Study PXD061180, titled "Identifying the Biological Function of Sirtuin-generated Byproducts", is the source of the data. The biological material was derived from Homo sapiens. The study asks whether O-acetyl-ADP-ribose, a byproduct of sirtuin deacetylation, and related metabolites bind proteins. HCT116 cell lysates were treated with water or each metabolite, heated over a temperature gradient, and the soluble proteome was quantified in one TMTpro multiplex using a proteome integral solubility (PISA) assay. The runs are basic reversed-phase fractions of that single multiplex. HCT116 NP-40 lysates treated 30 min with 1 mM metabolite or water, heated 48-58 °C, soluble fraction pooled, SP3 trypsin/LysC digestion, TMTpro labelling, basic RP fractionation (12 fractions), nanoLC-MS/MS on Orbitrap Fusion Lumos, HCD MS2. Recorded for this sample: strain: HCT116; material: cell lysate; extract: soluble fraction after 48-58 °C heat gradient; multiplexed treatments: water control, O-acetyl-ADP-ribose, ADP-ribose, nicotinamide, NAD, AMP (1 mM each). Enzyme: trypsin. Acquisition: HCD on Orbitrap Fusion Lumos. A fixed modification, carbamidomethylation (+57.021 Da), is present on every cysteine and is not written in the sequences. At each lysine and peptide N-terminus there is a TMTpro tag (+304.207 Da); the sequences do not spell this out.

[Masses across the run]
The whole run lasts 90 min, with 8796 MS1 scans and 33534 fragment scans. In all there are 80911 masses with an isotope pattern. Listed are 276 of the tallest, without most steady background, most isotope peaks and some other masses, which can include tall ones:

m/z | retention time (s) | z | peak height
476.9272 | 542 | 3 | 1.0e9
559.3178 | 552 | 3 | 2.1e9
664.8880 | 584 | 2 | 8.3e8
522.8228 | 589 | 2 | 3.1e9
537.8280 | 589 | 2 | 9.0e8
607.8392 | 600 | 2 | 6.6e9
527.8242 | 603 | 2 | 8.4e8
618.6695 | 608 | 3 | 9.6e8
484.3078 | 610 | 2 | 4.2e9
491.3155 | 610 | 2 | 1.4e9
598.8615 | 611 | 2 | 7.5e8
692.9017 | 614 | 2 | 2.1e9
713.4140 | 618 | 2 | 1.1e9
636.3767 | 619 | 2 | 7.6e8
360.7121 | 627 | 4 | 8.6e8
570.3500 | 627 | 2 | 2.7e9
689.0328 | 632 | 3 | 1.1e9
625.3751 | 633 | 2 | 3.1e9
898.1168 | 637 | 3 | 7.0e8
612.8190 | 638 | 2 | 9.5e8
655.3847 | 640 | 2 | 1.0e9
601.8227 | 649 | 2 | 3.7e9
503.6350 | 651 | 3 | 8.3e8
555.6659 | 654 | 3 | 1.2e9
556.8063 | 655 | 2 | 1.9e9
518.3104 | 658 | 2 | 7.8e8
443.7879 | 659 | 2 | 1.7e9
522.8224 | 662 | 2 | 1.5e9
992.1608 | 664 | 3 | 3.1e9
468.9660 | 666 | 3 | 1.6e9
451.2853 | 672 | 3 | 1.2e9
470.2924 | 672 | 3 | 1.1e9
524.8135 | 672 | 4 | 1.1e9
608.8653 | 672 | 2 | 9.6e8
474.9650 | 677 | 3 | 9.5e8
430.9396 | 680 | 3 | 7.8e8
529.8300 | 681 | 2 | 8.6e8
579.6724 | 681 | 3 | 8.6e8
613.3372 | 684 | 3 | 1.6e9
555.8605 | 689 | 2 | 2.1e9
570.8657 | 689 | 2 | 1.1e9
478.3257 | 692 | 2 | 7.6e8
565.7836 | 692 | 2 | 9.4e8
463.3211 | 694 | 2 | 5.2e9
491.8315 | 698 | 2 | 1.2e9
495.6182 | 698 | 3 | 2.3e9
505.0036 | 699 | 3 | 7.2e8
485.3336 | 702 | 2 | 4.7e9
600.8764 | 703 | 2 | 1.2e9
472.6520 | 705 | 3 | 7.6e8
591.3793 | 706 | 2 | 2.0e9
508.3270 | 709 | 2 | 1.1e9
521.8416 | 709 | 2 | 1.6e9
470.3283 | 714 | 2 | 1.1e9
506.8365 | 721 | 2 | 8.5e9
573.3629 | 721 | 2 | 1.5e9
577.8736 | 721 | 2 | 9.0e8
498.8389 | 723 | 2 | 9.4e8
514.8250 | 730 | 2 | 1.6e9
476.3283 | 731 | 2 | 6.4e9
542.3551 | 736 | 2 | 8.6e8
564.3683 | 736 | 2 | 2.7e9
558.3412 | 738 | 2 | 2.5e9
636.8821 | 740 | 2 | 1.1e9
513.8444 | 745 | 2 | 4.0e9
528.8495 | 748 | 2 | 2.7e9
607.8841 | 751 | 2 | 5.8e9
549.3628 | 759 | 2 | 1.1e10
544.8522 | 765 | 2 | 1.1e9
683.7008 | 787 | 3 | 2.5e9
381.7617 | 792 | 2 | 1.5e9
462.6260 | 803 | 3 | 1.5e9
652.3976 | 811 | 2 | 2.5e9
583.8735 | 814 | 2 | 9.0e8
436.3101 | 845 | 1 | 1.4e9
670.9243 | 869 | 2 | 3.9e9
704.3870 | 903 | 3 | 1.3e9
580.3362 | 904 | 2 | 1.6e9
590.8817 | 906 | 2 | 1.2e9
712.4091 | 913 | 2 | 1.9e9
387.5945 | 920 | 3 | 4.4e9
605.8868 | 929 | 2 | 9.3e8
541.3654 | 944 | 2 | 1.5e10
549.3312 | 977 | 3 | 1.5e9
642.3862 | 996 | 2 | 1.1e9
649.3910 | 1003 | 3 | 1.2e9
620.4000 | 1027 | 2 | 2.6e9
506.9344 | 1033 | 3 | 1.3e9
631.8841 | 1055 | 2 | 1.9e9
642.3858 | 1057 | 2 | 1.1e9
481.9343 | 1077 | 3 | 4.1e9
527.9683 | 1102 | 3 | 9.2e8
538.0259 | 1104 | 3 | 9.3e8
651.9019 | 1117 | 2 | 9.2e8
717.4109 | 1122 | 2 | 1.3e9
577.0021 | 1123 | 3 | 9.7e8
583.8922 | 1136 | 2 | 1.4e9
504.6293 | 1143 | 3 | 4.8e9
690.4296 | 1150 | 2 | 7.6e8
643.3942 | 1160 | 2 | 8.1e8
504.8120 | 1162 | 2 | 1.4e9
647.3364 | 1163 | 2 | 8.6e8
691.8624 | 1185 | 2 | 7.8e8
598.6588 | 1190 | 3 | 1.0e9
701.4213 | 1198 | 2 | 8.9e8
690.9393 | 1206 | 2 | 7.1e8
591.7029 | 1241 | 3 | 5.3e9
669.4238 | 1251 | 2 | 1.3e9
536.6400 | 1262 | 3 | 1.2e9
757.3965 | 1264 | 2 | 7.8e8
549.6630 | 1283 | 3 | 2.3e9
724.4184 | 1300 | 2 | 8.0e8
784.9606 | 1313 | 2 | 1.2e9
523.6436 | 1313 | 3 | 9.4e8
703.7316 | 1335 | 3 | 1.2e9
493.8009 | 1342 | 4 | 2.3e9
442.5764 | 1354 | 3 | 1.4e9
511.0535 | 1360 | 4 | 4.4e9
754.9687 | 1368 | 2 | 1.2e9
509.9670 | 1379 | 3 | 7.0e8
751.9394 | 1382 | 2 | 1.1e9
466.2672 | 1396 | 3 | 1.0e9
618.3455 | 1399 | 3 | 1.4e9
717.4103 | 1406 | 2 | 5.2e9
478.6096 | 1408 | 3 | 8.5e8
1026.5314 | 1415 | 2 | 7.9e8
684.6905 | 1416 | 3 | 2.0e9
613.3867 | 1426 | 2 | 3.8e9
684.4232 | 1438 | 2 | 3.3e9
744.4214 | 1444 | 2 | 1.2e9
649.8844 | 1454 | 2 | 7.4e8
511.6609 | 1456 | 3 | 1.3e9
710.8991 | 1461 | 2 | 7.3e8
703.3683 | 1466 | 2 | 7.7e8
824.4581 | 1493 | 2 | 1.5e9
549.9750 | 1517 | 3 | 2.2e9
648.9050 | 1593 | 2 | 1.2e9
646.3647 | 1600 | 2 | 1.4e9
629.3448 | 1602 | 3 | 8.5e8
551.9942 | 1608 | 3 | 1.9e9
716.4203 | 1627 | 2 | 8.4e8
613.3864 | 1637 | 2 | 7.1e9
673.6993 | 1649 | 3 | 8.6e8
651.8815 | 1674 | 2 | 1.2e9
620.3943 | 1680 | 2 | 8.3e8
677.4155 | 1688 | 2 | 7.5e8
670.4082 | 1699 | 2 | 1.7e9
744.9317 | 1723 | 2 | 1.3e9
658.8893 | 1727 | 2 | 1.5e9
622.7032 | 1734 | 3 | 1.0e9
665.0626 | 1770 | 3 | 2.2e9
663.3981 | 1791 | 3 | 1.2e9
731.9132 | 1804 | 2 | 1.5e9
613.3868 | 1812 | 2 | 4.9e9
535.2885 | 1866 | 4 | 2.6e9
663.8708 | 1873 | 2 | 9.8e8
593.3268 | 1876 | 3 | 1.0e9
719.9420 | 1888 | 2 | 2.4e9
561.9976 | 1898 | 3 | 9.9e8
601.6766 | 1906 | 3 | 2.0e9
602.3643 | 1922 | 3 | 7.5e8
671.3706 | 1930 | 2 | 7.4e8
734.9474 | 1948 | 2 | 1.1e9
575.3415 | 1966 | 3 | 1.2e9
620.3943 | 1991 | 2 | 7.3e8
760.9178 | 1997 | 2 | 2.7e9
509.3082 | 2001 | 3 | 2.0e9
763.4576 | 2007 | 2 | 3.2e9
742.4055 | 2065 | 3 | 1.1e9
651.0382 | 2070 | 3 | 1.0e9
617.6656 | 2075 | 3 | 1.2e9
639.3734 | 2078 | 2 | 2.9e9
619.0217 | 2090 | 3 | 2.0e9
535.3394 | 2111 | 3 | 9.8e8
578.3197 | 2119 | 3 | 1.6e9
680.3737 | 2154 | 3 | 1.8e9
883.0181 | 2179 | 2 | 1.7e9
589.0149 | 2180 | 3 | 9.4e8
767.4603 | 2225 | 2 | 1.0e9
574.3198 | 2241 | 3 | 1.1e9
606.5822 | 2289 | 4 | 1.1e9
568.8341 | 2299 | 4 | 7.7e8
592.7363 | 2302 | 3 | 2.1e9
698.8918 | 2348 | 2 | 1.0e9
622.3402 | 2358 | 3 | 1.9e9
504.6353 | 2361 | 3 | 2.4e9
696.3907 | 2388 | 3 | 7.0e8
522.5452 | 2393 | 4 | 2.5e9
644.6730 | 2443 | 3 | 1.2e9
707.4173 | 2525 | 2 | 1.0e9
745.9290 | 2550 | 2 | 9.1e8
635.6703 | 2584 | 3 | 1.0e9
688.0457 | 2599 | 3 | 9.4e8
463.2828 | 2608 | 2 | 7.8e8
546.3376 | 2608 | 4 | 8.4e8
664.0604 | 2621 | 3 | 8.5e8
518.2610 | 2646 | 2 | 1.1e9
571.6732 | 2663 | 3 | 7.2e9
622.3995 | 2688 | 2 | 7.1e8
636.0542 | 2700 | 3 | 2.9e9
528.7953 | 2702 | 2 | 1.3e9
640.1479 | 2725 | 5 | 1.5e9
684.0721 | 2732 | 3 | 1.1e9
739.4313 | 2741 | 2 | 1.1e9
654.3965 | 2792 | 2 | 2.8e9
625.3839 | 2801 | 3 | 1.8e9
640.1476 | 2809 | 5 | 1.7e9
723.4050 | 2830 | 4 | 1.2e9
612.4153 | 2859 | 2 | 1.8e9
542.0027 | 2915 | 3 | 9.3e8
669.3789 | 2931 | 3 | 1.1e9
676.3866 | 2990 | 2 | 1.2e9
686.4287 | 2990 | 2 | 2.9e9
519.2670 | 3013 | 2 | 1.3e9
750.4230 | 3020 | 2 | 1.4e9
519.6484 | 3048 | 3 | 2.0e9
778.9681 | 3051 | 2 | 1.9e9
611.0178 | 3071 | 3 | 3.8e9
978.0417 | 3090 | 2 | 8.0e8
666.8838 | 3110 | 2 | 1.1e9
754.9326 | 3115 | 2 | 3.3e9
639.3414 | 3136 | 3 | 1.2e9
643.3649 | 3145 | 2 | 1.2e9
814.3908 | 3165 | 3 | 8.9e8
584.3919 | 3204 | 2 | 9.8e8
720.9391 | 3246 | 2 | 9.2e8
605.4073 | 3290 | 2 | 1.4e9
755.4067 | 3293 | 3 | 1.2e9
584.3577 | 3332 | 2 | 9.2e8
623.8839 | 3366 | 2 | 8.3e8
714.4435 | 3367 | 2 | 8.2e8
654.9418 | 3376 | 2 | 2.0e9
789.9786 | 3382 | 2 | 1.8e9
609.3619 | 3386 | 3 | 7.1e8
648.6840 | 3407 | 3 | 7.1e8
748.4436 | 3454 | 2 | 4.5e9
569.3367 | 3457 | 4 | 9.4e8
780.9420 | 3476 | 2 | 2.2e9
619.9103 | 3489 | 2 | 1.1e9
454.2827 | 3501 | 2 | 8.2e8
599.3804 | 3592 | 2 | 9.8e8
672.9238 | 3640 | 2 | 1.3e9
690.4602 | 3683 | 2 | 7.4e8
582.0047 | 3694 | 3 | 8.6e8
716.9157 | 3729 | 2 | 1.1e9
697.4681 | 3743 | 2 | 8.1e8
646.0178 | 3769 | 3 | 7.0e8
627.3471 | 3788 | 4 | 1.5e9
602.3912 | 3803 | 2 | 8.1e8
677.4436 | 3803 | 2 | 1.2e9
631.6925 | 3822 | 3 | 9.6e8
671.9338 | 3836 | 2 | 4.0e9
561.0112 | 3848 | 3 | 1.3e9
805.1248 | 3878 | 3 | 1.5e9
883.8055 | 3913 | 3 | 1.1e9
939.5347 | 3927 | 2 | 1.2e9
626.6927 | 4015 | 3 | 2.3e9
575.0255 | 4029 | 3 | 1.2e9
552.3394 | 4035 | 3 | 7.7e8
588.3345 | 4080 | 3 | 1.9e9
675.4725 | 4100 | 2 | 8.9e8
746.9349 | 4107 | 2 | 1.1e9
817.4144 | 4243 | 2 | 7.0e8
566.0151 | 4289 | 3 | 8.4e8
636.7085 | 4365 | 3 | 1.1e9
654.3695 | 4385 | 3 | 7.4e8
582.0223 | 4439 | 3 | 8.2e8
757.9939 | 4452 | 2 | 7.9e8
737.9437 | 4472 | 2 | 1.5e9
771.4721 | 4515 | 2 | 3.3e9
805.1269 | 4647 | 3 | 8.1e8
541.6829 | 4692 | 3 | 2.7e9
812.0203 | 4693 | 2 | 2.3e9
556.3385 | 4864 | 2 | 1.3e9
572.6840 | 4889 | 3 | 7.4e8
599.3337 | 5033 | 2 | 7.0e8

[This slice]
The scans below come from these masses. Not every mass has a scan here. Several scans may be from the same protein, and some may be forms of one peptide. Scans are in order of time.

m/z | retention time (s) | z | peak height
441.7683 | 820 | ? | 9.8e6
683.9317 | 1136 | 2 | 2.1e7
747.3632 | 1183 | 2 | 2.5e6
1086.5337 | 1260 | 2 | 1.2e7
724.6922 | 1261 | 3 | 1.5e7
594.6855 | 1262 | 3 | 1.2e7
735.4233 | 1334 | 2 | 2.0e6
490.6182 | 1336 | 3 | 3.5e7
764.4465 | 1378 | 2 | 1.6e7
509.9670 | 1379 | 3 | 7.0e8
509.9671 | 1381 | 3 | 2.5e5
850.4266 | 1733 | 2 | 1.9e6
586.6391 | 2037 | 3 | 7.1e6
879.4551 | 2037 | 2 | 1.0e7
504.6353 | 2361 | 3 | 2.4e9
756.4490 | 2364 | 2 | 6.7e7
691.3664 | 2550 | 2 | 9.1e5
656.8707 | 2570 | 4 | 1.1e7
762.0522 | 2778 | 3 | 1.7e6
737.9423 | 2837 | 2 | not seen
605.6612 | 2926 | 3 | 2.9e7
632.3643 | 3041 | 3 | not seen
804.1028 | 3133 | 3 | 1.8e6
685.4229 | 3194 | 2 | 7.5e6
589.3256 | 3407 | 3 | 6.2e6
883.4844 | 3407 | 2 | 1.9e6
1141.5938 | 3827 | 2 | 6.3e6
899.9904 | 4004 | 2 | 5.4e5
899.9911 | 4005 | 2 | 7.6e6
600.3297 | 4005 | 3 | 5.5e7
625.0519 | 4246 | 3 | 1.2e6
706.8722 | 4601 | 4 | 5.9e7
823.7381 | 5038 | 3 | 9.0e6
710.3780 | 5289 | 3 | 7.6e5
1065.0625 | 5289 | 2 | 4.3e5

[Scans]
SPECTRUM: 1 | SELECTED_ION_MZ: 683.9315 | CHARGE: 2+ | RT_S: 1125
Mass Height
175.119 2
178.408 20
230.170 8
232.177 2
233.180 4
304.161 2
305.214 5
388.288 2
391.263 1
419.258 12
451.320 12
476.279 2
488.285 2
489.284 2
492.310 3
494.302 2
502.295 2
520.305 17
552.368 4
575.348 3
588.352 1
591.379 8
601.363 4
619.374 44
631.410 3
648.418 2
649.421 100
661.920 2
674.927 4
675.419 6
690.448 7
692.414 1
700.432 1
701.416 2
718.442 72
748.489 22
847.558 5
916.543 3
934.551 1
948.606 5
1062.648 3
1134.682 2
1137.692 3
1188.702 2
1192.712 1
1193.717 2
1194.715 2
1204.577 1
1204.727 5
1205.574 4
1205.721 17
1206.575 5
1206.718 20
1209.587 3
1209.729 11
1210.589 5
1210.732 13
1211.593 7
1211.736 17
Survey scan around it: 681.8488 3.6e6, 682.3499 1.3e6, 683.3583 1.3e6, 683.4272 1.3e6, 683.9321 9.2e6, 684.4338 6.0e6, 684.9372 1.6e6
Best hit: NTVVPTK (99%)
Source protein: Endoplasmic reticulum chaperone BiP (HSPA5, P11021)
Peak labels:
mz,ion
305.214,whole tag
391.263,a1+
419.258,b1+
451.320,y1+
492.310,a2+
502.295,b2-H2O+
520.305,b2+
552.368,y2+
591.379,a3+
601.363,b3-H2O+
619.374,b3+
631.410,y3-H2O+
649.421,y3+
674.927,precursor-H2O++
675.419,precursor-NH3++
690.448,a4+
700.432,b4-H2O+
701.416,b4-NH3+
718.442,b4+
748.489,y4+
847.558,y5+
916.543,b6+
948.606,y6+

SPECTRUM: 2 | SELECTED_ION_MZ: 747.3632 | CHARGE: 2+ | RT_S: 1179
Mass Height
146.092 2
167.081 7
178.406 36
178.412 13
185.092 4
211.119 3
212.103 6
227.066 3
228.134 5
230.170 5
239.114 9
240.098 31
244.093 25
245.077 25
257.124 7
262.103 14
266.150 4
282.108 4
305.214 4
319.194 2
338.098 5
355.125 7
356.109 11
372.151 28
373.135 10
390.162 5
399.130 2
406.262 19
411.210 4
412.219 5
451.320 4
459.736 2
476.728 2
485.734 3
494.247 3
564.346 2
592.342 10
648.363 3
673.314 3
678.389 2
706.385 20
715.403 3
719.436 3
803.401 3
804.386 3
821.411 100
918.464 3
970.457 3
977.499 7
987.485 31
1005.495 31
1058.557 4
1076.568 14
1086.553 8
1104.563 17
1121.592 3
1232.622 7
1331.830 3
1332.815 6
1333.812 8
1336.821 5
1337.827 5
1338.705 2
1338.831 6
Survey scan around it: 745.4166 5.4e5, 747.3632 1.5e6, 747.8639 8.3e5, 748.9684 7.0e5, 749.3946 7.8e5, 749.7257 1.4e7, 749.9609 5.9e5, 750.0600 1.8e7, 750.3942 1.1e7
Best hit: TWNDPSVQQD (99%)
Source protein: Endoplasmic reticulum chaperone BiP (HSPA5, P11021)
Peak labels:
mz,ion
167.081,int(PS-H2O)
185.092,int(PS)
228.134,int(VQ)
244.093,y2-H2O+
245.077,y2-NH3+
257.124,int(QQ)
262.103,y2+
305.214,whole tag
372.151,y3-H2O+
373.135,y3-NH3+
390.162,y3+
406.262,b1+
412.219,int(PSVQ)
564.346,a2+
592.342,b2+
673.314,y6+
678.389,a3+
706.385,b3+
803.401,b4-H2O+
804.386,b4-NH3+
821.411,b4+
918.464,b5+
977.499,a6+
987.485,b6-H2O+
1005.495,b6+
1076.568,a7+
1086.553,b7-H2O+
1104.563,b7+
1232.622,b8+

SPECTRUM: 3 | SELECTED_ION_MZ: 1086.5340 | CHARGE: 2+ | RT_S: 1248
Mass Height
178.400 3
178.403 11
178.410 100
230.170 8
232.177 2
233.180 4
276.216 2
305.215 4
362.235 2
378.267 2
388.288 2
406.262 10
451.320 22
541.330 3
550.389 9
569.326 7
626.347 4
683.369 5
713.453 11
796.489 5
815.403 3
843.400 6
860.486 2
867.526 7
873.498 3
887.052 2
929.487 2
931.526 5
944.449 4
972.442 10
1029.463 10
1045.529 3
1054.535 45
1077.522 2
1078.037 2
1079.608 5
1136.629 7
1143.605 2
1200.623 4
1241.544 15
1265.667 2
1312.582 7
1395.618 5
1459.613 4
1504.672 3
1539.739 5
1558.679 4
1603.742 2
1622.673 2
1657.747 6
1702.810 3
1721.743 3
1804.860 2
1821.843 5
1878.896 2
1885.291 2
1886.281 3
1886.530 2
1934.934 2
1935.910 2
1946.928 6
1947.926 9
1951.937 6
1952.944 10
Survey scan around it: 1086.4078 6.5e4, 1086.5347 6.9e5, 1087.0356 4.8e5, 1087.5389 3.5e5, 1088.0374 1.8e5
Best hit: TYGGCEGPDAM[Oxidation]YVK (99%)
Source protein: Elongin-C (ELOC, Q15369)
Peak labels:
mz,ion
305.215,whole tag
378.267,a1+
406.262,b1+
451.320,y1+
541.330,a2+
550.389,y2+
569.326,b2+
626.347,b3+
683.369,b4+
713.453,y3+
796.489,y4-CH4SO+
815.403,a5+
843.400,b5+
860.486,y4+
867.526,y5-CH4SO+
931.526,y5+
944.449,a6+
972.442,b6+
1029.463,b7+
1054.535,precursor-CH4SO++
1077.522,precursor-H2O++
1079.608,y7-CH4SO+
1136.629,y8-CH4SO+
1143.605,y7+
1200.623,y8+
1241.544,b9+
1265.667,y9-CH4SO+
1312.582,b10+
1395.618,b11-CH4SO+
1459.613,b11+
1539.739,y12-CH4SO+
1558.679,b12-CH4SO+
1603.742,y12+
1622.673,b12+
1657.747,b13-CH4SO+
1702.810,y13-CH4SO+
1721.743,b13+

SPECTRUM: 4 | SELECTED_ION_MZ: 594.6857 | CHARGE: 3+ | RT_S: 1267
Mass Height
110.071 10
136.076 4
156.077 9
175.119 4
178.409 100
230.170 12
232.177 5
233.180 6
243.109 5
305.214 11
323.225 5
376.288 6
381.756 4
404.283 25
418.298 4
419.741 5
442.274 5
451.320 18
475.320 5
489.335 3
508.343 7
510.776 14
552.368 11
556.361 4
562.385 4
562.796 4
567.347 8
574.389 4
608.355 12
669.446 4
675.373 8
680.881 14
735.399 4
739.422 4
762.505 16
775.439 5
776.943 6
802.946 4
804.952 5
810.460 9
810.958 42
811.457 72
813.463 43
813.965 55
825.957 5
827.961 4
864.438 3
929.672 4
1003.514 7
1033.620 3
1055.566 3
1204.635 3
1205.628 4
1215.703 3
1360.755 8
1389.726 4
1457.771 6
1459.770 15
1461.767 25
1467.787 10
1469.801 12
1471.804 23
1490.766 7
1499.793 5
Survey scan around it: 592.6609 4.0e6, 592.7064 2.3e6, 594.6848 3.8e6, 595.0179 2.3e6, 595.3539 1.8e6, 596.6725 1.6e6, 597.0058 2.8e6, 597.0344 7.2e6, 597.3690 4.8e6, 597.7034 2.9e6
Best hit: VYE[Dehydrated]GERPLTK (80%); VYEGE[Dehydrated]RPLTK (10%)
The peaks do not settle the modification site.
Source protein: Endoplasmic reticulum chaperone BiP (HSPA5, P11021)
Peak labels for the leading candidate:
mz,ion
136.076,immonium Y
305.214,whole tag
376.288,a1+
381.756,y4++
404.283,b1+
451.320,y1+
510.776,b6++
552.368,y2+
567.347,b2+
608.355,y8++
680.881,y9-H2O++
735.399,b4+
762.505,y4+
864.438,b5+
1003.514,b6-NH3+
1215.703,y8+
1360.755,y9-H2O+

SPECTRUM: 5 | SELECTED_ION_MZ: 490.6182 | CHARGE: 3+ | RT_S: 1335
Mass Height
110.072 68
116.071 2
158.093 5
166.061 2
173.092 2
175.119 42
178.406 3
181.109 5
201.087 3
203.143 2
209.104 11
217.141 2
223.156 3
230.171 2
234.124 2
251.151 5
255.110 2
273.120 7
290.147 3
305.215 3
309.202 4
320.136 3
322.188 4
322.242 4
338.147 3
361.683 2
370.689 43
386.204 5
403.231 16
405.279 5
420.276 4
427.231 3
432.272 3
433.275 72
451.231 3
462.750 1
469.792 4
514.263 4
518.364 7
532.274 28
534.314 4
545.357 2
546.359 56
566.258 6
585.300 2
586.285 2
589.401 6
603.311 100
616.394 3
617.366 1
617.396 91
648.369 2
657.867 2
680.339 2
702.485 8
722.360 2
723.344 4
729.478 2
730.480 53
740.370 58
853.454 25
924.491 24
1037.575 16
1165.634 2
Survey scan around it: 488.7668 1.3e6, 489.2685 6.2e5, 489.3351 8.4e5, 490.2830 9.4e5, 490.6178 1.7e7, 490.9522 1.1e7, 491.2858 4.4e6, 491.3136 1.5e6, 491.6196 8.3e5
Best hit: QIALHAELDR (99%)
Source protein: DCC-interacting protein 13-alpha (APPL1, Q9UKG1)
Peak labels:
mz,ion
110.072,immonium H
158.093,y1-NH3+
173.092,int(AE-CO)
175.119,y1+
181.109,int(HA-CO)
201.087,int(AE)
209.104,int(HA)
223.156,int(LH-CO)
251.151,int(LH)
273.120,y2-NH3+
290.147,y2+
305.215,whole tag
320.136,int(HAE-H2O)
322.188,int(ALH)
338.147,int(HAE)
361.683,y6-H2O++
370.689,y6++
386.204,y3-NH3+
403.231,y3+
405.279,a1+
427.231,y7++
433.275,b1+
451.231,int(LHAE)
462.750,y8++
469.792,b6++
514.263,y4-H2O+
518.364,a2+
532.274,y4+
534.314,b7++
546.359,b2+
585.300,y5-H2O+
586.285,y5-NH3+
589.401,a3+
603.311,y5+
617.396,b3+
648.369,b9++
702.485,a4+
722.360,y6-H2O+
723.344,y6-NH3+
730.480,b4+
740.370,y6+
853.454,y7+
924.491,y8+
1037.575,y9+

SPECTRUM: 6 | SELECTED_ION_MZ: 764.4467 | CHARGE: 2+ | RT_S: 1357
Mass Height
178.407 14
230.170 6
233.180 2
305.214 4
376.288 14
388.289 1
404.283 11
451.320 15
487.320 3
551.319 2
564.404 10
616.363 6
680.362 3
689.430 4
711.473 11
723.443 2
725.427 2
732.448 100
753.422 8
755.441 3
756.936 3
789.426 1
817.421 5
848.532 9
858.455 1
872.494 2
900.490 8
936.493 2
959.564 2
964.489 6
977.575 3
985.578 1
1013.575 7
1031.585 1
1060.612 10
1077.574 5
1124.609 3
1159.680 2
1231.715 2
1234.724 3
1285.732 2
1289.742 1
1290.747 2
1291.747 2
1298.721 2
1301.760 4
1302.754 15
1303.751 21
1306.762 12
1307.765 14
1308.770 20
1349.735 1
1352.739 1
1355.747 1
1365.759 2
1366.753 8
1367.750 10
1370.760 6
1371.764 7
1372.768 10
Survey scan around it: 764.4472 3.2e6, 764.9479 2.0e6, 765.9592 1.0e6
Best hit: VM[Oxidation]EHFIK (99%)
Source protein: Endoplasmic reticulum chaperone BiP (HSPA5, P11021)
Peak labels:
mz,ion
305.214,whole tag
376.288,a1+
404.283,b1+
451.320,y1+
487.320,b2-CH4SO+
551.319,b2+
564.404,y2+
616.363,b3-CH4SO+
680.362,b3+
711.473,y3+
732.448,precursor-CH4SO++
753.422,b4-CH4SO+
755.441,precursor-H2O++
789.426,a4+
817.421,b4+
848.532,y4+
900.490,b5-CH4SO+
936.493,a5+
959.564,y5-H2O+
964.489,b5+
977.575,y5+
1013.575,b6-CH4SO+
1060.612,y6-CH4SO+
1077.574,b6+
1124.609,y6+

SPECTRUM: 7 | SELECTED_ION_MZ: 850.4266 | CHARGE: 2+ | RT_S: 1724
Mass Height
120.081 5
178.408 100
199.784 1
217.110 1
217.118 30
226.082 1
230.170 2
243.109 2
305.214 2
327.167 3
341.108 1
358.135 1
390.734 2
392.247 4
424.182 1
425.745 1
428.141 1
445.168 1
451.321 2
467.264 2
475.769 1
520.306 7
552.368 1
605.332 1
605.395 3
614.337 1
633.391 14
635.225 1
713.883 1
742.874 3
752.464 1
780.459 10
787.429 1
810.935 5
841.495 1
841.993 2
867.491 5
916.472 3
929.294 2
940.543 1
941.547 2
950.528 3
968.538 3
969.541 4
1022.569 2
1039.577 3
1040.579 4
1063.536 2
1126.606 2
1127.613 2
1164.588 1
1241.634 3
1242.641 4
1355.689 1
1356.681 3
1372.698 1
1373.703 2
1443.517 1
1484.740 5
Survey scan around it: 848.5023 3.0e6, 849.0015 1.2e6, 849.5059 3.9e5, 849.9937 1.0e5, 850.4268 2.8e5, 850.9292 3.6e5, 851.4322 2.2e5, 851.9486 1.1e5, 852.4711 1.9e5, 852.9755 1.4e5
Best hit: SQIFSTASDNQPT (99%)
Source protein: Endoplasmic reticulum chaperone BiP (HSPA5, P11021)
Peak labels:
mz,ion
120.081,immonium F
217.118,y2+
305.214,whole tag
327.167,y3-H2O+
358.135,int(DNQ)
392.247,b1+
445.168,int(SDNQ)
520.306,b2+
605.395,a3+
633.391,b3+
752.464,a4+
780.459,b4+
867.491,b5+
940.543,a6+
950.528,b6-H2O+
968.538,b6+
1039.577,b7+
1126.606,b8+
1127.613,b8+ isotope
1241.634,b9+
1355.689,b10+

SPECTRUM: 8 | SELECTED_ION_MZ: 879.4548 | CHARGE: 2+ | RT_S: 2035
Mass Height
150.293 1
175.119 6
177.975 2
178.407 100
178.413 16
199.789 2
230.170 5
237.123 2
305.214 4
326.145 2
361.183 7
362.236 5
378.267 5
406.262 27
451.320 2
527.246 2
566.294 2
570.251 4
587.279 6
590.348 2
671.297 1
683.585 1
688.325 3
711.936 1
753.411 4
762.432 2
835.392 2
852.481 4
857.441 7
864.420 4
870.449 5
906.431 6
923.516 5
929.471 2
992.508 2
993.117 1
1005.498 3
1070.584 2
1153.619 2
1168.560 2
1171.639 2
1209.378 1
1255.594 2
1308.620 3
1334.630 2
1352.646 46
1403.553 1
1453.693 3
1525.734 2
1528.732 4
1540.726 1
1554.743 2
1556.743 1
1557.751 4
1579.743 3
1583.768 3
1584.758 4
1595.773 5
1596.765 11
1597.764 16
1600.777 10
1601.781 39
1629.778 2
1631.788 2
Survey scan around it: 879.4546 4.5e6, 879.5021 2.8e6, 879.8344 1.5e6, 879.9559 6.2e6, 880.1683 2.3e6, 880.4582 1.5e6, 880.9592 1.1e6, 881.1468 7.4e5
Best hit: TPSYVAFTPEGER (99%)
Source protein: Endoplasmic reticulum chaperone BiP (HSPA5, P11021)
Peak labels:
mz,ion
175.119,y1+
305.214,whole tag
361.183,y3+
378.267,a1+
406.262,b1+
570.251,y5-NH3+
587.279,y5+
590.348,b3+
671.297,y6-NH3+
688.325,y6+
753.411,b4+
835.392,y7+
852.481,b5+
870.449,precursor-H2O++
906.431,y8+
923.516,b6+
1005.498,y9+
1070.584,b7+
1153.619,b8-H2O+
1168.560,y10+
1171.639,b8+
1255.594,y11+
1334.630,y12-H2O+
1352.646,y12+

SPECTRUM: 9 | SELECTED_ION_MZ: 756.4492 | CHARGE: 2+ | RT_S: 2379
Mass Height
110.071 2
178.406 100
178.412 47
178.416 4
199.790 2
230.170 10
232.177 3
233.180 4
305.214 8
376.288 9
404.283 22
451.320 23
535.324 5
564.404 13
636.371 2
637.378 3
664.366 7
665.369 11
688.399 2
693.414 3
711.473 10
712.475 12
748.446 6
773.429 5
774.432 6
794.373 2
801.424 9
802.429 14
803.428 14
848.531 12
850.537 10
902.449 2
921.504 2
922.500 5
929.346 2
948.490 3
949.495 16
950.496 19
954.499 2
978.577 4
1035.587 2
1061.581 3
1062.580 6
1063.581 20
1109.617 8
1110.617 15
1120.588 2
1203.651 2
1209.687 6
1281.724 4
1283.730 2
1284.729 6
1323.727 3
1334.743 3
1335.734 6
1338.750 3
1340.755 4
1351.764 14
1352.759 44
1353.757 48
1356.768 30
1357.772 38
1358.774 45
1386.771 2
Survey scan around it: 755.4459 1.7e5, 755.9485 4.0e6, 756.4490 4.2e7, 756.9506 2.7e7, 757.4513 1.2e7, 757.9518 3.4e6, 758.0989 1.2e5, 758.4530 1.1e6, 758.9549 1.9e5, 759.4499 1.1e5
Against scan 6, the neutral mass is about 15.99 Da lighter. The peaks in common include that scan's b1+, y1+, y2+, y3+ and y4+. Moved by the same mass: scan 6's b2+ to 535.324, b3+ to 664.366, b4+ to 801.424, b5+ to 948.490, b6+ to 1061.581.
Best hit: VMEHFIK (99%)
Source protein: Endoplasmic reticulum chaperone BiP (HSPA5, P11021)
Peak labels:
mz,ion
110.071,immonium H
305.214,whole tag
376.288,a1+
404.283,b1+
451.320,y1+
535.324,b2+
564.404,y2+
636.371,a3+
664.366,b3+
711.473,y3+
773.429,a4+
801.424,b4+
848.531,y4+
948.490,b5+
1061.581,b6+

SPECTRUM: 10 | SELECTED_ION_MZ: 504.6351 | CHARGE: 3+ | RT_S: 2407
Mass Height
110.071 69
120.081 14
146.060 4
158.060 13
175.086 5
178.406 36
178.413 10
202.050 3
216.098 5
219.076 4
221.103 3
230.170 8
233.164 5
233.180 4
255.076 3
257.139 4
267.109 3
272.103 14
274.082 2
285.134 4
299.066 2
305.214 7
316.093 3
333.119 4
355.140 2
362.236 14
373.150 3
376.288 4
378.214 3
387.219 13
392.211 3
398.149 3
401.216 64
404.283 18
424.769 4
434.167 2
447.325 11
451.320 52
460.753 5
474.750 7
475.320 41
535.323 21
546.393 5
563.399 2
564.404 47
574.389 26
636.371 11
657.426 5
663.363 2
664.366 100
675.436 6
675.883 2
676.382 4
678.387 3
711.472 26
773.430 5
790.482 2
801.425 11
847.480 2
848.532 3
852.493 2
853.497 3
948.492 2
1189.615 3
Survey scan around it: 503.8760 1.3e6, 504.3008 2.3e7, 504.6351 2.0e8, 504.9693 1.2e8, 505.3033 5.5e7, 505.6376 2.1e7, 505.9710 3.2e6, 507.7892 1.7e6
Same neutral mass as scan 9, at another charge and at about the same time. Shared peaks include that scan's b2+, b3+, b4+, b5+, y1+, y2+, y3+ and y4+.
Best hit: VMEHFIK (99%)
Source protein: Endoplasmic reticulum chaperone BiP (HSPA5, P11021)
Peak labels:
mz,ion
110.071,immonium H
120.081,immonium F
257.139,int(HF-CO)
267.109,int(EH)
285.134,int(HF)
305.214,whole tag
376.288,a1+
392.211,b4-H2O++
398.149,int(MEH)
401.216,b4++
404.283,b1+
424.769,y4++
451.320,y1+
474.750,b5++
535.323,b2+
546.393,y2-H2O+
564.404,y2+
636.371,a3+
664.366,b3+
711.472,y3+
773.430,a4+
801.425,b4+
848.532,y4+
948.492,b5+

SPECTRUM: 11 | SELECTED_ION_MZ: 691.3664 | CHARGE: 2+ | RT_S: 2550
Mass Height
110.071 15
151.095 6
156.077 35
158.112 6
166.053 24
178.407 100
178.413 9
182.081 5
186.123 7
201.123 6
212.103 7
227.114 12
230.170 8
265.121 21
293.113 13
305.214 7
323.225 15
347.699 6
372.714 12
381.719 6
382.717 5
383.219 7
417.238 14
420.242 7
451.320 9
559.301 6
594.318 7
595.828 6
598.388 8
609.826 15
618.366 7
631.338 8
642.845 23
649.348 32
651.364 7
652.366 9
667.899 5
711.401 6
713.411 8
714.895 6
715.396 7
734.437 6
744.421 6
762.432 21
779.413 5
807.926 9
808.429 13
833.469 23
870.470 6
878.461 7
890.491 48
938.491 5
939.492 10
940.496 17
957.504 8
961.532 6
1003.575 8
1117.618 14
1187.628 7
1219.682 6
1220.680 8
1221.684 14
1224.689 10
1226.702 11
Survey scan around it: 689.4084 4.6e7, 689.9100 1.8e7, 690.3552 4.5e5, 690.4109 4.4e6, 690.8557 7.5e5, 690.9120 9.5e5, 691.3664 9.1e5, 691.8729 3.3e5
Best hit: DAGTIAGLNVM[Oxidation] (99%)
Source protein: Endoplasmic reticulum chaperone BiP (HSPA5, P11021)
Peak labels:
mz,ion
166.053,y1+
201.123,y2-CH4SO+
265.121,y2+
305.214,whole tag
420.242,b1+
631.338,b4-H2O+
649.348,b4+
734.437,a5+
744.421,b5-H2O+
762.432,b5+
833.469,b6+
890.491,b7+
1003.575,b8+
1117.618,b9+

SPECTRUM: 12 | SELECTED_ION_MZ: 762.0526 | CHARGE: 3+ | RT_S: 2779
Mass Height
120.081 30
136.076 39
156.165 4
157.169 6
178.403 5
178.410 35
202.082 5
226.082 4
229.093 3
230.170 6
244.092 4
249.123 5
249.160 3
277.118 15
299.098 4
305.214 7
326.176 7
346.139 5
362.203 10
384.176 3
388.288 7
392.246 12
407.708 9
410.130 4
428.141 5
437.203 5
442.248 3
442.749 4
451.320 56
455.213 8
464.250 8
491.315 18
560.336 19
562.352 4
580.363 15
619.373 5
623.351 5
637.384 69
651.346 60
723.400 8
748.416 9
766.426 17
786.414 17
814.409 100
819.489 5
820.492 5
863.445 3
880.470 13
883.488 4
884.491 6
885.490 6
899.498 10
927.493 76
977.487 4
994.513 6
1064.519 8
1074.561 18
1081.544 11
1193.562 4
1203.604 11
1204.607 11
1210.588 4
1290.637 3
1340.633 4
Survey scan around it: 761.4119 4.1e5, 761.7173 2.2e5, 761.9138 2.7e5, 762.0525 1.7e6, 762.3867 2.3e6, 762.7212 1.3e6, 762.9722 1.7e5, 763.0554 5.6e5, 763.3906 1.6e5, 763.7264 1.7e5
Best hit: SVCYIFESNNEGEK (99%)
Source protein: DCC-interacting protein 13-alpha (APPL1, Q9UKG1)
Peak labels:
mz,ion
120.081,immonium F
136.076,immonium Y
202.082,int(SN)
226.082,int(NE-H2O)
229.093,int(NN)
244.092,int(NE)
249.123,int(FE-CO)
277.118,int(FE)
305.214,whole tag
392.246,b1+
451.320,y1+
491.315,b2+
562.352,y2-H2O+
580.363,y2+
619.373,y3-H2O+
623.351,a3+
637.384,y3+
651.346,b3+
748.416,y4-H2O+
766.426,y4+
786.414,a4+
814.409,b4+
863.445,y5-NH3+
880.470,y5+
899.498,a5+
927.493,b5+
977.487,y6-NH3+
994.513,y6+
1064.519,y7-NH3+
1074.561,b6+
1081.544,y7+
1193.562,y8-NH3+
1203.604,b7+
1204.607,b7+ isotope
1210.588,y8+
1290.637,b8+
1340.633,y9-NH3+

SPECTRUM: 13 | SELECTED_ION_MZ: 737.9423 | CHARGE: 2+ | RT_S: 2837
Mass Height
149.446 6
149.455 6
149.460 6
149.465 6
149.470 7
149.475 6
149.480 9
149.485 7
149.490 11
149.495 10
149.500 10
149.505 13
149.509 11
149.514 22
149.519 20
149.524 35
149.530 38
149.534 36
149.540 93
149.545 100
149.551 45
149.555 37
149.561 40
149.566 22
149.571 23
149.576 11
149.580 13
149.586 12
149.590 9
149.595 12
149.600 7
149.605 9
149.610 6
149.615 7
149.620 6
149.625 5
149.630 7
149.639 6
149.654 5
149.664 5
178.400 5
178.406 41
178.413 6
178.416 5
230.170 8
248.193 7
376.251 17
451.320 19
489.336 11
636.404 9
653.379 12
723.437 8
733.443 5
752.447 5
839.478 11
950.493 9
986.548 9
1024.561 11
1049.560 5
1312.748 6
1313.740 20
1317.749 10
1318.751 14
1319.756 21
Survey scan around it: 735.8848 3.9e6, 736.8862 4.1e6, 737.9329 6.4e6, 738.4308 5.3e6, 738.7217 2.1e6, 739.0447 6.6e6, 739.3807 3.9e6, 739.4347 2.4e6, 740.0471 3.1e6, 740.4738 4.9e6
Best hit: ALFSVSDK (80%); anything else (20%)
Source protein: Bifunctional purine biosynthesis protein ATIC (ATIC, P31939), if the peptide is right
Peak labels:
mz,ion
376.251,b1+
451.320,y1+
489.336,b2+
636.404,b3+
653.379,y3+
723.437,b4+
752.447,y4+
839.478,y5+
986.548,y6+
1024.561,b7+

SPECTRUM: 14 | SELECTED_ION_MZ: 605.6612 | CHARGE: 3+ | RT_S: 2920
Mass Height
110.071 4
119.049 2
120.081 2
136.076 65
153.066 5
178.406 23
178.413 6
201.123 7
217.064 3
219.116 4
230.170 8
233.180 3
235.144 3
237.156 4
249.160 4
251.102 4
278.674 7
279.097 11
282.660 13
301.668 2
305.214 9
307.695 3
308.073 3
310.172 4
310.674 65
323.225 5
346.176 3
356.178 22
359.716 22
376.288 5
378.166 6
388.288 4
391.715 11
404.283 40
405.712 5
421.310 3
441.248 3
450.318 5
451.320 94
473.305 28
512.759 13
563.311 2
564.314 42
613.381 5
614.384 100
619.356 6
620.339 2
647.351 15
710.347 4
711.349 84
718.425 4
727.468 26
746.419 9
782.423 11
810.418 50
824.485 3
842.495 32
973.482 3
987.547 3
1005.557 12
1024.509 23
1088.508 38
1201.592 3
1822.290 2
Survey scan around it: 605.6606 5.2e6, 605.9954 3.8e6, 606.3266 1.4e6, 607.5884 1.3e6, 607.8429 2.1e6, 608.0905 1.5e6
Best hit: VCM[Oxidation]VYDLYK (99%)
Source protein: Bifunctional purine biosynthesis protein ATIC (ATIC, P31939)
Peak labels:
mz,ion
136.076,immonium Y
251.102,int(YD-CO)
279.097,int(YD)
305.214,whole tag
307.695,y2++
308.073,int(CM[Oxidation])
376.288,a1+
378.166,int(VYD)
404.283,b1+
451.320,y1+
564.314,b2+
614.384,y2+
647.351,b3-CH4SO+
711.349,b3+
727.468,y3+
746.419,b4-CH4SO+
782.423,a4+
810.418,b4+
824.485,y4-H2O+
842.495,y4+
973.482,b5+
987.547,y5-H2O+
1005.557,y5+
1024.509,b6-CH4SO+
1088.508,b6+
1201.592,b7+

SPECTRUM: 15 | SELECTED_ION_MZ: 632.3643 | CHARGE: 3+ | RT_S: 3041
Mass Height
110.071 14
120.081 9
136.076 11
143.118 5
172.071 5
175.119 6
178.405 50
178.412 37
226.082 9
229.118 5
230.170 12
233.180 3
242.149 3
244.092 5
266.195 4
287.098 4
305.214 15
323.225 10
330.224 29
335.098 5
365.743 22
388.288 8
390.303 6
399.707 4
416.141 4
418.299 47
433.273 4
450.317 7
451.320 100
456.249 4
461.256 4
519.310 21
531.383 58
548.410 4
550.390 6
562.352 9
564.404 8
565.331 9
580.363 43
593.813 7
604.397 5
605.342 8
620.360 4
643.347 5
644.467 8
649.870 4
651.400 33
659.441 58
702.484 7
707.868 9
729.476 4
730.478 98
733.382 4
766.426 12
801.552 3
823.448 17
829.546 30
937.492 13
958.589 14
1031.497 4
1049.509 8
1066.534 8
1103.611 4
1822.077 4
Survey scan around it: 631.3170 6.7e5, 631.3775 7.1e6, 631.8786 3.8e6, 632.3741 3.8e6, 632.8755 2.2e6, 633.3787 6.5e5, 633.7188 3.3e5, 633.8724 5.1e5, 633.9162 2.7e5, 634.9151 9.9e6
Best hit: LLQAVENGDAEK (99%)
Source protein: Ankycorbin (RAI14, Q9P0K7)
Peak labels:
mz,ion
172.071,int(NG)
226.082,int(EN-H2O)
229.118,int(VE)
242.149,int(LQ)
244.092,int(EN)
287.098,int(NGD)
305.214,whole tag
390.303,a1+
416.141,int(ENGD)
418.299,b1+
451.320,y1+
531.383,b2+
562.352,y2-H2O+
580.363,y2+
651.400,y3+
659.441,b3+
702.484,a4+
730.478,b4+
766.426,y4+
801.552,a5+
823.448,y5+
829.546,b5+
937.492,y6+
958.589,b6+
1049.509,y7-NH3+
1066.534,y7+

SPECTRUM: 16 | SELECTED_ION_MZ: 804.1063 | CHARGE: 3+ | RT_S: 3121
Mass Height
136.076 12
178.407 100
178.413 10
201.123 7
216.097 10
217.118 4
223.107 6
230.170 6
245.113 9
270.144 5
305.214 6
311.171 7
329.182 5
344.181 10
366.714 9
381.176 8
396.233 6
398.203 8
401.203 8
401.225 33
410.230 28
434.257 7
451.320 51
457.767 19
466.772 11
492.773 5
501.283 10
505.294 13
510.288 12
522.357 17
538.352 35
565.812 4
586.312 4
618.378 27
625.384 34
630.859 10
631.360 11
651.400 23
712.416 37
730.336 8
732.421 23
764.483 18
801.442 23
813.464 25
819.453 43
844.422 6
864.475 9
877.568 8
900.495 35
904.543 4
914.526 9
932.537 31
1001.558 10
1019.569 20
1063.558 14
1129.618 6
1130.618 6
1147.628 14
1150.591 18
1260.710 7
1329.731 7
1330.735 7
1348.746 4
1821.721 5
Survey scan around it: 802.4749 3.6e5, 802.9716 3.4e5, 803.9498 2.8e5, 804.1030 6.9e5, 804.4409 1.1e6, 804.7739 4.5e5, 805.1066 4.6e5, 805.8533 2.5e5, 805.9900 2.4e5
Best hit: EALNSLSQLSYSTSSSK (99%)
Source protein: Ankycorbin (RAI14, Q9P0K7)
Peak labels:
mz,ion
136.076,immonium Y
201.123,int(SL)
216.097,int(SQ)
305.214,whole tag
311.171,int(LSQ-H2O)
329.182,int(LSQ)
434.257,b1+
451.320,y1+
505.294,b2+
538.352,y2+
618.378,b3+
625.384,y3+
712.416,y4+
732.421,b4+
801.442,b5-H2O+
813.464,y5+
819.453,b5+
900.495,y6+
904.543,a6+
914.526,b6-H2O+
932.537,b6+
1001.558,b7-H2O+
1019.569,b7+
1063.558,y7+
1129.618,b8-H2O+
1130.618,b8-H2O+ isotope
1147.628,b8+
1150.591,y8+
1260.710,b9+
1329.731,b10-H2O+
1330.735,b10-H2O+ isotope

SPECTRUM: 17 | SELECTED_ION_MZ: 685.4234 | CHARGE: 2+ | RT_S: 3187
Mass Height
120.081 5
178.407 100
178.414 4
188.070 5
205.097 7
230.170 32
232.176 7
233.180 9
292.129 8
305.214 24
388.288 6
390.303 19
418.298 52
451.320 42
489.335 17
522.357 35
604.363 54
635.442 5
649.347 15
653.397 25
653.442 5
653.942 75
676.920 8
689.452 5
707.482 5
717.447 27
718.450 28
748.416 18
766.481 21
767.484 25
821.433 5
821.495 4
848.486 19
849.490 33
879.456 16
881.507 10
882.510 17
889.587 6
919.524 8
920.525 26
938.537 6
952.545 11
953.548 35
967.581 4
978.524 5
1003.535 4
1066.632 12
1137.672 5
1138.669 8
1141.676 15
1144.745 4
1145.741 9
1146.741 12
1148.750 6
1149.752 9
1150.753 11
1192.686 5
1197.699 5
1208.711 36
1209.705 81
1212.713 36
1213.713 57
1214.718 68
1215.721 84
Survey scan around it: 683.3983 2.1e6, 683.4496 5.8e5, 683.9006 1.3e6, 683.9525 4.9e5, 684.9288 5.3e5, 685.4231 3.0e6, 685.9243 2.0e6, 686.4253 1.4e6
Best hit: LADMIAK (99%)
Source protein: S1 RNA-binding domain-containing protein 1 (SRBD1, Q8N5C6)
Peak labels:
mz,ion
305.214,whole tag
390.303,a1+
418.298,b1+
451.320,y1+
489.335,b2+
522.357,y2+
604.363,b3+
635.442,y3+
766.481,y4+
848.486,b5+
881.507,y5+
919.524,b6+
952.545,y6+

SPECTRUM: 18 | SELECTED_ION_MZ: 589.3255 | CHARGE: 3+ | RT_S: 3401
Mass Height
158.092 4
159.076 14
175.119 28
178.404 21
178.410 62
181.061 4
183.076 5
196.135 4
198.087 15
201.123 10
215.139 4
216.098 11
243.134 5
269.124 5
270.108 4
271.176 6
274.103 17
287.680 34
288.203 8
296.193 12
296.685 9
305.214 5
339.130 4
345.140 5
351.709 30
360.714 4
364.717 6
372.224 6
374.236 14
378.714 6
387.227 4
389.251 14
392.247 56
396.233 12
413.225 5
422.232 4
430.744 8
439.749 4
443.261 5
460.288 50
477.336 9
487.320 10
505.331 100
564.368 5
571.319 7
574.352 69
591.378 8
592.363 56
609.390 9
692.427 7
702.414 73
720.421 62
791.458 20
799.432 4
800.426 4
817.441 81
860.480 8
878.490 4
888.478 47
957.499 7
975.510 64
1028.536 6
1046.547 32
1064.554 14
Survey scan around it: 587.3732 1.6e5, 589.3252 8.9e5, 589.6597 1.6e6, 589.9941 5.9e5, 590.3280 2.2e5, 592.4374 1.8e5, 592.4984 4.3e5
Best hit: SLSQASADLEATLR (99%)
Source protein: E3 ubiquitin/ISG15 ligase TRIM25 (TRIM25, Q14258)
Peak labels:
mz,ion
158.092,y1-NH3+
159.076,int(AS)
175.119,y1+
198.087,int(SQ-H2O)
201.123,int(LS)
215.139,int(TL)
216.098,int(SQ)
243.134,int(LE)
271.176,y2-NH3+
274.103,int(SAD)
288.203,y2+
305.214,whole tag
345.140,int(ASAD)
351.709,y6++
372.224,y3-NH3+
389.251,y3+
392.247,b1+
443.261,y4-NH3+
460.288,y4+
477.336,a2+
487.320,b2-H2O+
505.331,b2+
564.368,a3+
571.319,y5-H2O+
574.352,b3-H2O+
592.363,b3+
692.427,a4+
702.414,y6+
720.421,b4+
791.458,b5+
799.432,y7-H2O+
817.441,y7+
860.480,b6-H2O+
878.490,b6+
888.478,y8+
957.499,y9-H2O+
975.510,y9+
1028.536,y10-H2O+
1046.547,y10+
1064.554,b8+

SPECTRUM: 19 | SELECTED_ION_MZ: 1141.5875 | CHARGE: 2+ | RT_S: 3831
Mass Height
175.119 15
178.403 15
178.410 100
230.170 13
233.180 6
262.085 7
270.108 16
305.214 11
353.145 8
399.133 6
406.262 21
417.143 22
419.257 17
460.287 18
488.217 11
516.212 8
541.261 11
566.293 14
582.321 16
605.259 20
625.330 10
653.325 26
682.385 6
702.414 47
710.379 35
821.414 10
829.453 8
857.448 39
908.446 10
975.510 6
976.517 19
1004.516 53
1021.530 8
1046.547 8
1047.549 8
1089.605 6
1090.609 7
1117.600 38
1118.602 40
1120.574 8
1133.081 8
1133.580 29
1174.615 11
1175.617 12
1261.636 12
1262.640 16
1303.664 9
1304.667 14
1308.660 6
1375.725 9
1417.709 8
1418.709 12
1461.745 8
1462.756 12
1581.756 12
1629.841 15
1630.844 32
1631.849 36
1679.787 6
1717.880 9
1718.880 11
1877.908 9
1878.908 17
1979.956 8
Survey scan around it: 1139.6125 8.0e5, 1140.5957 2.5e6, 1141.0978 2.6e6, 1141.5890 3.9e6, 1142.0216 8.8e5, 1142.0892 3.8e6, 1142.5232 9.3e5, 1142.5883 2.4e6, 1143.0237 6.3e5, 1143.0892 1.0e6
Compared with scan 18, the neutral mass is about 516.21 Da heavier. Recurring here: scan 18's y1+, y4+, y6+, y9+ and y10+. Shifted by that mass: scan 18's b1+ to 908.446 (b6+ here), b2+ to 1021.530 (b7+ here).
Best hit: TCSPASLSQASADLEATLR (99%)
Source protein: E3 ubiquitin/ISG15 ligase TRIM25 (TRIM25, Q14258)
Peak labels:
mz,ion
175.119,y1+
305.214,whole tag
406.262,b1+
460.287,y4+
566.293,b2+
625.330,a3+
653.325,b3+
702.414,y6+
821.414,b5+
908.446,b6+
975.510,y9+
1021.530,b7+
1046.547,y10+
1047.549,y10+ isotope
1174.615,y11+
1175.617,y11+ isotope
1261.636,y12+
1262.640,y12+ isotope
1461.745,y14+
1462.756,y14+ isotope
1629.841,y16+

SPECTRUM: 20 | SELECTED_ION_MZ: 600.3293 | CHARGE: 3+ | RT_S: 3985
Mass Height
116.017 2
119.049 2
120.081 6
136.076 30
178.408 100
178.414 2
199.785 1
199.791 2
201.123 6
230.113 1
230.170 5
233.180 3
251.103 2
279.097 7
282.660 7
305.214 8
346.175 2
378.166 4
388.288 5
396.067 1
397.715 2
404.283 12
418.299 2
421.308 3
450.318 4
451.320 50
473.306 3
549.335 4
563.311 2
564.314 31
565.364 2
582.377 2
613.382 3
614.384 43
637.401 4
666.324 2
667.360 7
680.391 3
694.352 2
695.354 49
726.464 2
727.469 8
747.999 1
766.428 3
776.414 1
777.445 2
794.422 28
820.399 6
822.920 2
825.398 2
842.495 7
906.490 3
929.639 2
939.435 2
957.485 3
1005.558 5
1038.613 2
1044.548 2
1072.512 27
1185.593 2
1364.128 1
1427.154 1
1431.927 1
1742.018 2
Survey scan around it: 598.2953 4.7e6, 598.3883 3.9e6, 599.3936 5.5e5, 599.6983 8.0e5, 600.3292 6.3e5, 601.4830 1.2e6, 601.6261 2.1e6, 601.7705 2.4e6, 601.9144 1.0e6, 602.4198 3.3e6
Against scan 14, the neutral mass is about 16.00 Da lighter. The peaks in common include scan 14's b1+, b2+, y1+, y2+, y3+, y4+ and y5+. Shifted by that mass: scan 14's b3+ to 695.354, b4+ to 794.422, b5+ to 957.485, b6+ to 1072.512, b7+ to 1185.593.
Best hit: VCMVYDLYK (99%)
Source protein: Bifunctional purine biosynthesis protein ATIC (ATIC, P31939)
Peak labels:
mz,ion
136.076,immonium Y
251.103,int(YD-CO)
279.097,int(YD)
305.214,whole tag
378.166,int(VYD)
404.283,b1+
451.320,y1+
564.314,b2+
614.384,y2+
667.360,a3+
695.354,b3+
727.469,y3+
766.428,a4+
776.414,b4-H2O+
794.422,b4+
842.495,y4+
957.485,b5+
1005.558,y5+
1072.512,b6+
1185.593,b7+

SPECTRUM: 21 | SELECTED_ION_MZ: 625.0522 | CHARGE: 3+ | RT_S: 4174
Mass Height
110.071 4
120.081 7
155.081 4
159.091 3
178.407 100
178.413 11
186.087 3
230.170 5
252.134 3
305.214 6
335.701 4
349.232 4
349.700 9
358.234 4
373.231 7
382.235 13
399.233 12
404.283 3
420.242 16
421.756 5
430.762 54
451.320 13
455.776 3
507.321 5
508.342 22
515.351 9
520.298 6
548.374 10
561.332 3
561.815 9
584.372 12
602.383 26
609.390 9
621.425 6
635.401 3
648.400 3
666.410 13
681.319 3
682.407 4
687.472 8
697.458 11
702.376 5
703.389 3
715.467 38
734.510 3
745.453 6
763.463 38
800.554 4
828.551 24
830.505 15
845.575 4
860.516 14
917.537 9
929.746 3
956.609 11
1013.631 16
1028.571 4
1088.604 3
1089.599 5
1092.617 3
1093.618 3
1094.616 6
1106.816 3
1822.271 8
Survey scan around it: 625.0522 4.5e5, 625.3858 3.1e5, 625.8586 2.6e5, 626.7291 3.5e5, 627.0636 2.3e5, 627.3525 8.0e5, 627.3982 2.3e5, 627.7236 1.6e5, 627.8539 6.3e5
Best hit: PLSLIQGPPGTGK (99%)
Source protein: Regulator of nonsense transcripts 1 (UPF1, Q92900)
Peak labels:
mz,ion
155.081,int(GP)
186.087,int(QG)
252.134,int(GPP)
305.214,whole tag
373.231,y5-H2O++
382.235,y5++
421.756,y6-H2O++
430.762,y6++
451.320,y1+
508.342,y2+
515.351,b2+
584.372,b3-H2O+
602.383,b3+
609.390,y3+
648.400,y4-H2O+
666.410,y4+
687.472,a4+
697.458,b4-H2O+
715.467,b4+
745.453,y5-H2O+
763.463,y5+
800.554,a5+
828.551,b5+
860.516,y6+
917.537,y7+
956.609,b6+
1013.631,b7+
1028.571,y8-NH3+

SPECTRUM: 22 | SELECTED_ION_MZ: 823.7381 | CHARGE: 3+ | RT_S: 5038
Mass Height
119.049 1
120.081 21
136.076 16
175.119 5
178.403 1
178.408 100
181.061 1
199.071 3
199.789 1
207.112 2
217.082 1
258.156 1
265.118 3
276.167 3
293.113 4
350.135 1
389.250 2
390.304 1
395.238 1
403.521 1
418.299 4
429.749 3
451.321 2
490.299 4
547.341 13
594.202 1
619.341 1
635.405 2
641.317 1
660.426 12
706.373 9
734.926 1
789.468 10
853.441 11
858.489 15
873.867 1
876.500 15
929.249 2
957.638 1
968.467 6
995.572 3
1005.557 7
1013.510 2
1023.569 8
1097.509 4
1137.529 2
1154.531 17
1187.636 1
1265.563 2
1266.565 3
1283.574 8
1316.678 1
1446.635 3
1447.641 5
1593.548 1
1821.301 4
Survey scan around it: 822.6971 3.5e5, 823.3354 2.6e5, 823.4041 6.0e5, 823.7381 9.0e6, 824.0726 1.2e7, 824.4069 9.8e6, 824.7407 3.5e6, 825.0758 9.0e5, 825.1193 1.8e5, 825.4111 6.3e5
Best hit: IEIESFYEGEDFSETLTR (99%)
Source protein: Endoplasmic reticulum chaperone BiP (HSPA5, P11021)
Peak labels:
mz,ion
120.081,immonium F
136.076,immonium Y
175.119,y1+
199.071,int(ES-H2O)
217.082,int(ES)
258.156,y2-H2O+
265.118,int(YE-CO)
276.167,y2+
293.113,int(YE)
350.135,int(YEG)
389.250,y3+
390.304,a1+
418.299,b1+
490.299,y4+
547.341,b2+
619.341,y5+
660.426,b3+
706.373,y6+
789.468,b4+
853.441,y7+
858.489,b5-H2O+
876.500,b5+
968.467,y8+
995.572,a6+
1005.557,b6-H2O+
1023.569,b6+
1097.509,y9+
1154.531,y10+
1265.563,y11-H2O+
1283.574,y11+
1446.635,y12+
1447.641,y12+ isotope

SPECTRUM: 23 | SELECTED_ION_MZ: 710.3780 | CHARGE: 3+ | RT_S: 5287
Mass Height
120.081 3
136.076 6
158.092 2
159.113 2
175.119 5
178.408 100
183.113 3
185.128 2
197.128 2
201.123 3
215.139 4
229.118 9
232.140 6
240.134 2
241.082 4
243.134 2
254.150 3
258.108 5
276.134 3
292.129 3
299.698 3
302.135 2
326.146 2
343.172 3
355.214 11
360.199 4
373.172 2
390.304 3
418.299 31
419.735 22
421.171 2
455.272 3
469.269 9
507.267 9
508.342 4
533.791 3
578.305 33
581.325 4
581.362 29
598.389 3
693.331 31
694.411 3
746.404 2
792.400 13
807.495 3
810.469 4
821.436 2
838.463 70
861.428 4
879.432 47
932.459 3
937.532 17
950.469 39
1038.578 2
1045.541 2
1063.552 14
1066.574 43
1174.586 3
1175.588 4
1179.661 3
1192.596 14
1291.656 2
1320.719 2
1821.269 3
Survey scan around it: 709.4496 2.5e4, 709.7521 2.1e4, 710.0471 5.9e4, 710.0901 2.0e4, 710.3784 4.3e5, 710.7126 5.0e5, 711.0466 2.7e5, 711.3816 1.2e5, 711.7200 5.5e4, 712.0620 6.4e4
Best hit: LYQEVEIASVDAFQGR (99%)
Source protein: Regulator of nonsense transcripts 1 (UPF1, Q92900)
Peak labels:
mz,ion
120.081,immonium F
136.076,immonium Y
158.092,y1-NH3+
175.119,y1+
185.128,int(IA)
201.123,int(EV-CO)
215.139,int(EI-CO)
229.118,int(EV)
232.140,y2+
243.134,int(EI)
258.108,int(QE)
276.134,int(FQ)
292.129,int(YQ)
302.135,int(SVD)
343.172,y3-NH3+
360.199,y3+
373.172,int(ASVD)
390.304,a1+
418.299,b1+
421.171,int(YQE)
507.267,y4+
578.305,y5+
581.362,b2+
693.331,y6+
792.400,y7+
810.469,a4+
821.436,b4-NH3+
838.463,b4+
861.428,y8-H2O+
879.432,y8+
932.459,y9-H2O+
937.532,b5+
950.469,y9+
1038.578,a6+
1045.541,y10-H2O+
1063.552,y10+
1066.574,b6+
1174.586,y11-H2O+
1175.588,y11-H2O+ isotope
1179.661,b7+
1192.596,y11+
1291.656,y12+

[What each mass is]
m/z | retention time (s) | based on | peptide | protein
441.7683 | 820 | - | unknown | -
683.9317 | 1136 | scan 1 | NTVVPTK | HSPA5
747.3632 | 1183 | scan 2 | TWNDPSVQQD | HSPA5
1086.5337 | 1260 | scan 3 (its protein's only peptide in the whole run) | TYGGCEGPDAM[Oxidation]YVK | ELOC (rests on one peptide)
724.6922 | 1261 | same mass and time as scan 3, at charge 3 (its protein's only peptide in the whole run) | TYGGCEGPDAM[Oxidation]YVK | ELOC (rests on one peptide)
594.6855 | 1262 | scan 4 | VYE[Dehydrated]GERPLTK (site uncertain) | HSPA5
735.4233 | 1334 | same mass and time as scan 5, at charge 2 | QIALHAELDR | APPL1
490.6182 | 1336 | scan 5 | QIALHAELDR | APPL1
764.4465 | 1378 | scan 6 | VM[Oxidation]EHFIK | HSPA5
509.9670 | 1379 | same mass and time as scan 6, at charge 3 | VM[Oxidation]EHFIK | HSPA5
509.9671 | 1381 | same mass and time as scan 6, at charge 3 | VM[Oxidation]EHFIK | HSPA5
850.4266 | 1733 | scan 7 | SQIFSTASDNQPT | HSPA5
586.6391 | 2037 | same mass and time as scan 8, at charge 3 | TPSYVAFTPEGER | HSPA5
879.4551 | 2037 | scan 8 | TPSYVAFTPEGER | HSPA5
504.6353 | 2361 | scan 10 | VMEHFIK | HSPA5
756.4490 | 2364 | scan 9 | VMEHFIK | HSPA5
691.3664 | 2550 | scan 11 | DAGTIAGLNVM[Oxidation] | HSPA5
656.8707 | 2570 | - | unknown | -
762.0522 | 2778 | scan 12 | SVCYIFESNNEGEK | APPL1
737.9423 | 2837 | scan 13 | ALFSVSDK (uncertain) | ATIC, if the peptide is right
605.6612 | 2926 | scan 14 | VCM[Oxidation]VYDLYK | ATIC
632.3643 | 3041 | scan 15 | LLQAVENGDAEK | RAI14
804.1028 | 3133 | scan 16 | EALNSLSQLSYSTSSSK | RAI14
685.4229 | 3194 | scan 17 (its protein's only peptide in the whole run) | LADMIAK | SRBD1 (rests on one peptide)
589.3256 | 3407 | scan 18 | SLSQASADLEATLR | TRIM25
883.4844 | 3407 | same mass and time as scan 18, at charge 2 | SLSQASADLEATLR | TRIM25
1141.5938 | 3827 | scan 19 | TCSPASLSQASADLEATLR | TRIM25
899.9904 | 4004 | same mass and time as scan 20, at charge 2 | VCMVYDLYK | ATIC
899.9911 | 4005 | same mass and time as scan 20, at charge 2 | VCMVYDLYK | ATIC
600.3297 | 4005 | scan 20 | VCMVYDLYK | ATIC
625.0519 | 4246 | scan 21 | PLSLIQGPPGTGK | UPF1
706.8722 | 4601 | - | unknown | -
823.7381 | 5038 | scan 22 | IEIESFYEGEDFSETLTR | HSPA5
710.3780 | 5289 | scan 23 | LYQEVEIASVDAFQGR | UPF1
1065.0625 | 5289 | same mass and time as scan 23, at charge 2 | LYQEVEIASVDAFQGR | UPF1

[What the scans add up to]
- Scans 1, 2, 4, 6, 7, 8, 9, 10, 11 and 22: 8 peptides of Endoplasmic reticulum chaperone BiP (HSPA5, P11021). These scans cover residues 62-74, 102-111, 186-196, 262-268, 307-324, 440-446, 448-460 and 465-474 of its 654 residues.
- Scans 5 and 12: 2 peptides of DCC-interacting protein 13-alpha (APPL1, Q9UKG1). These scans cover residues 601-614 and 624-633 of its 709 residues.
- Scans 15 and 16: 2 peptides of Ankycorbin (RAI14, Q9P0K7). These scans cover residues 23-34 and 896-912 of its 980 residues.
- Scans 18 and 19: 2 peptides of E3 ubiquitin/ISG15 ligase TRIM25 (TRIM25, Q14258). These scans cover residues 185-203 of its 630 residues.
- Scans 21 and 23: 2 peptides of Regulator of nonsense transcripts 1 (UPF1, Q92900). These scans cover residues 497-509 and 828-843 of its 1129 residues.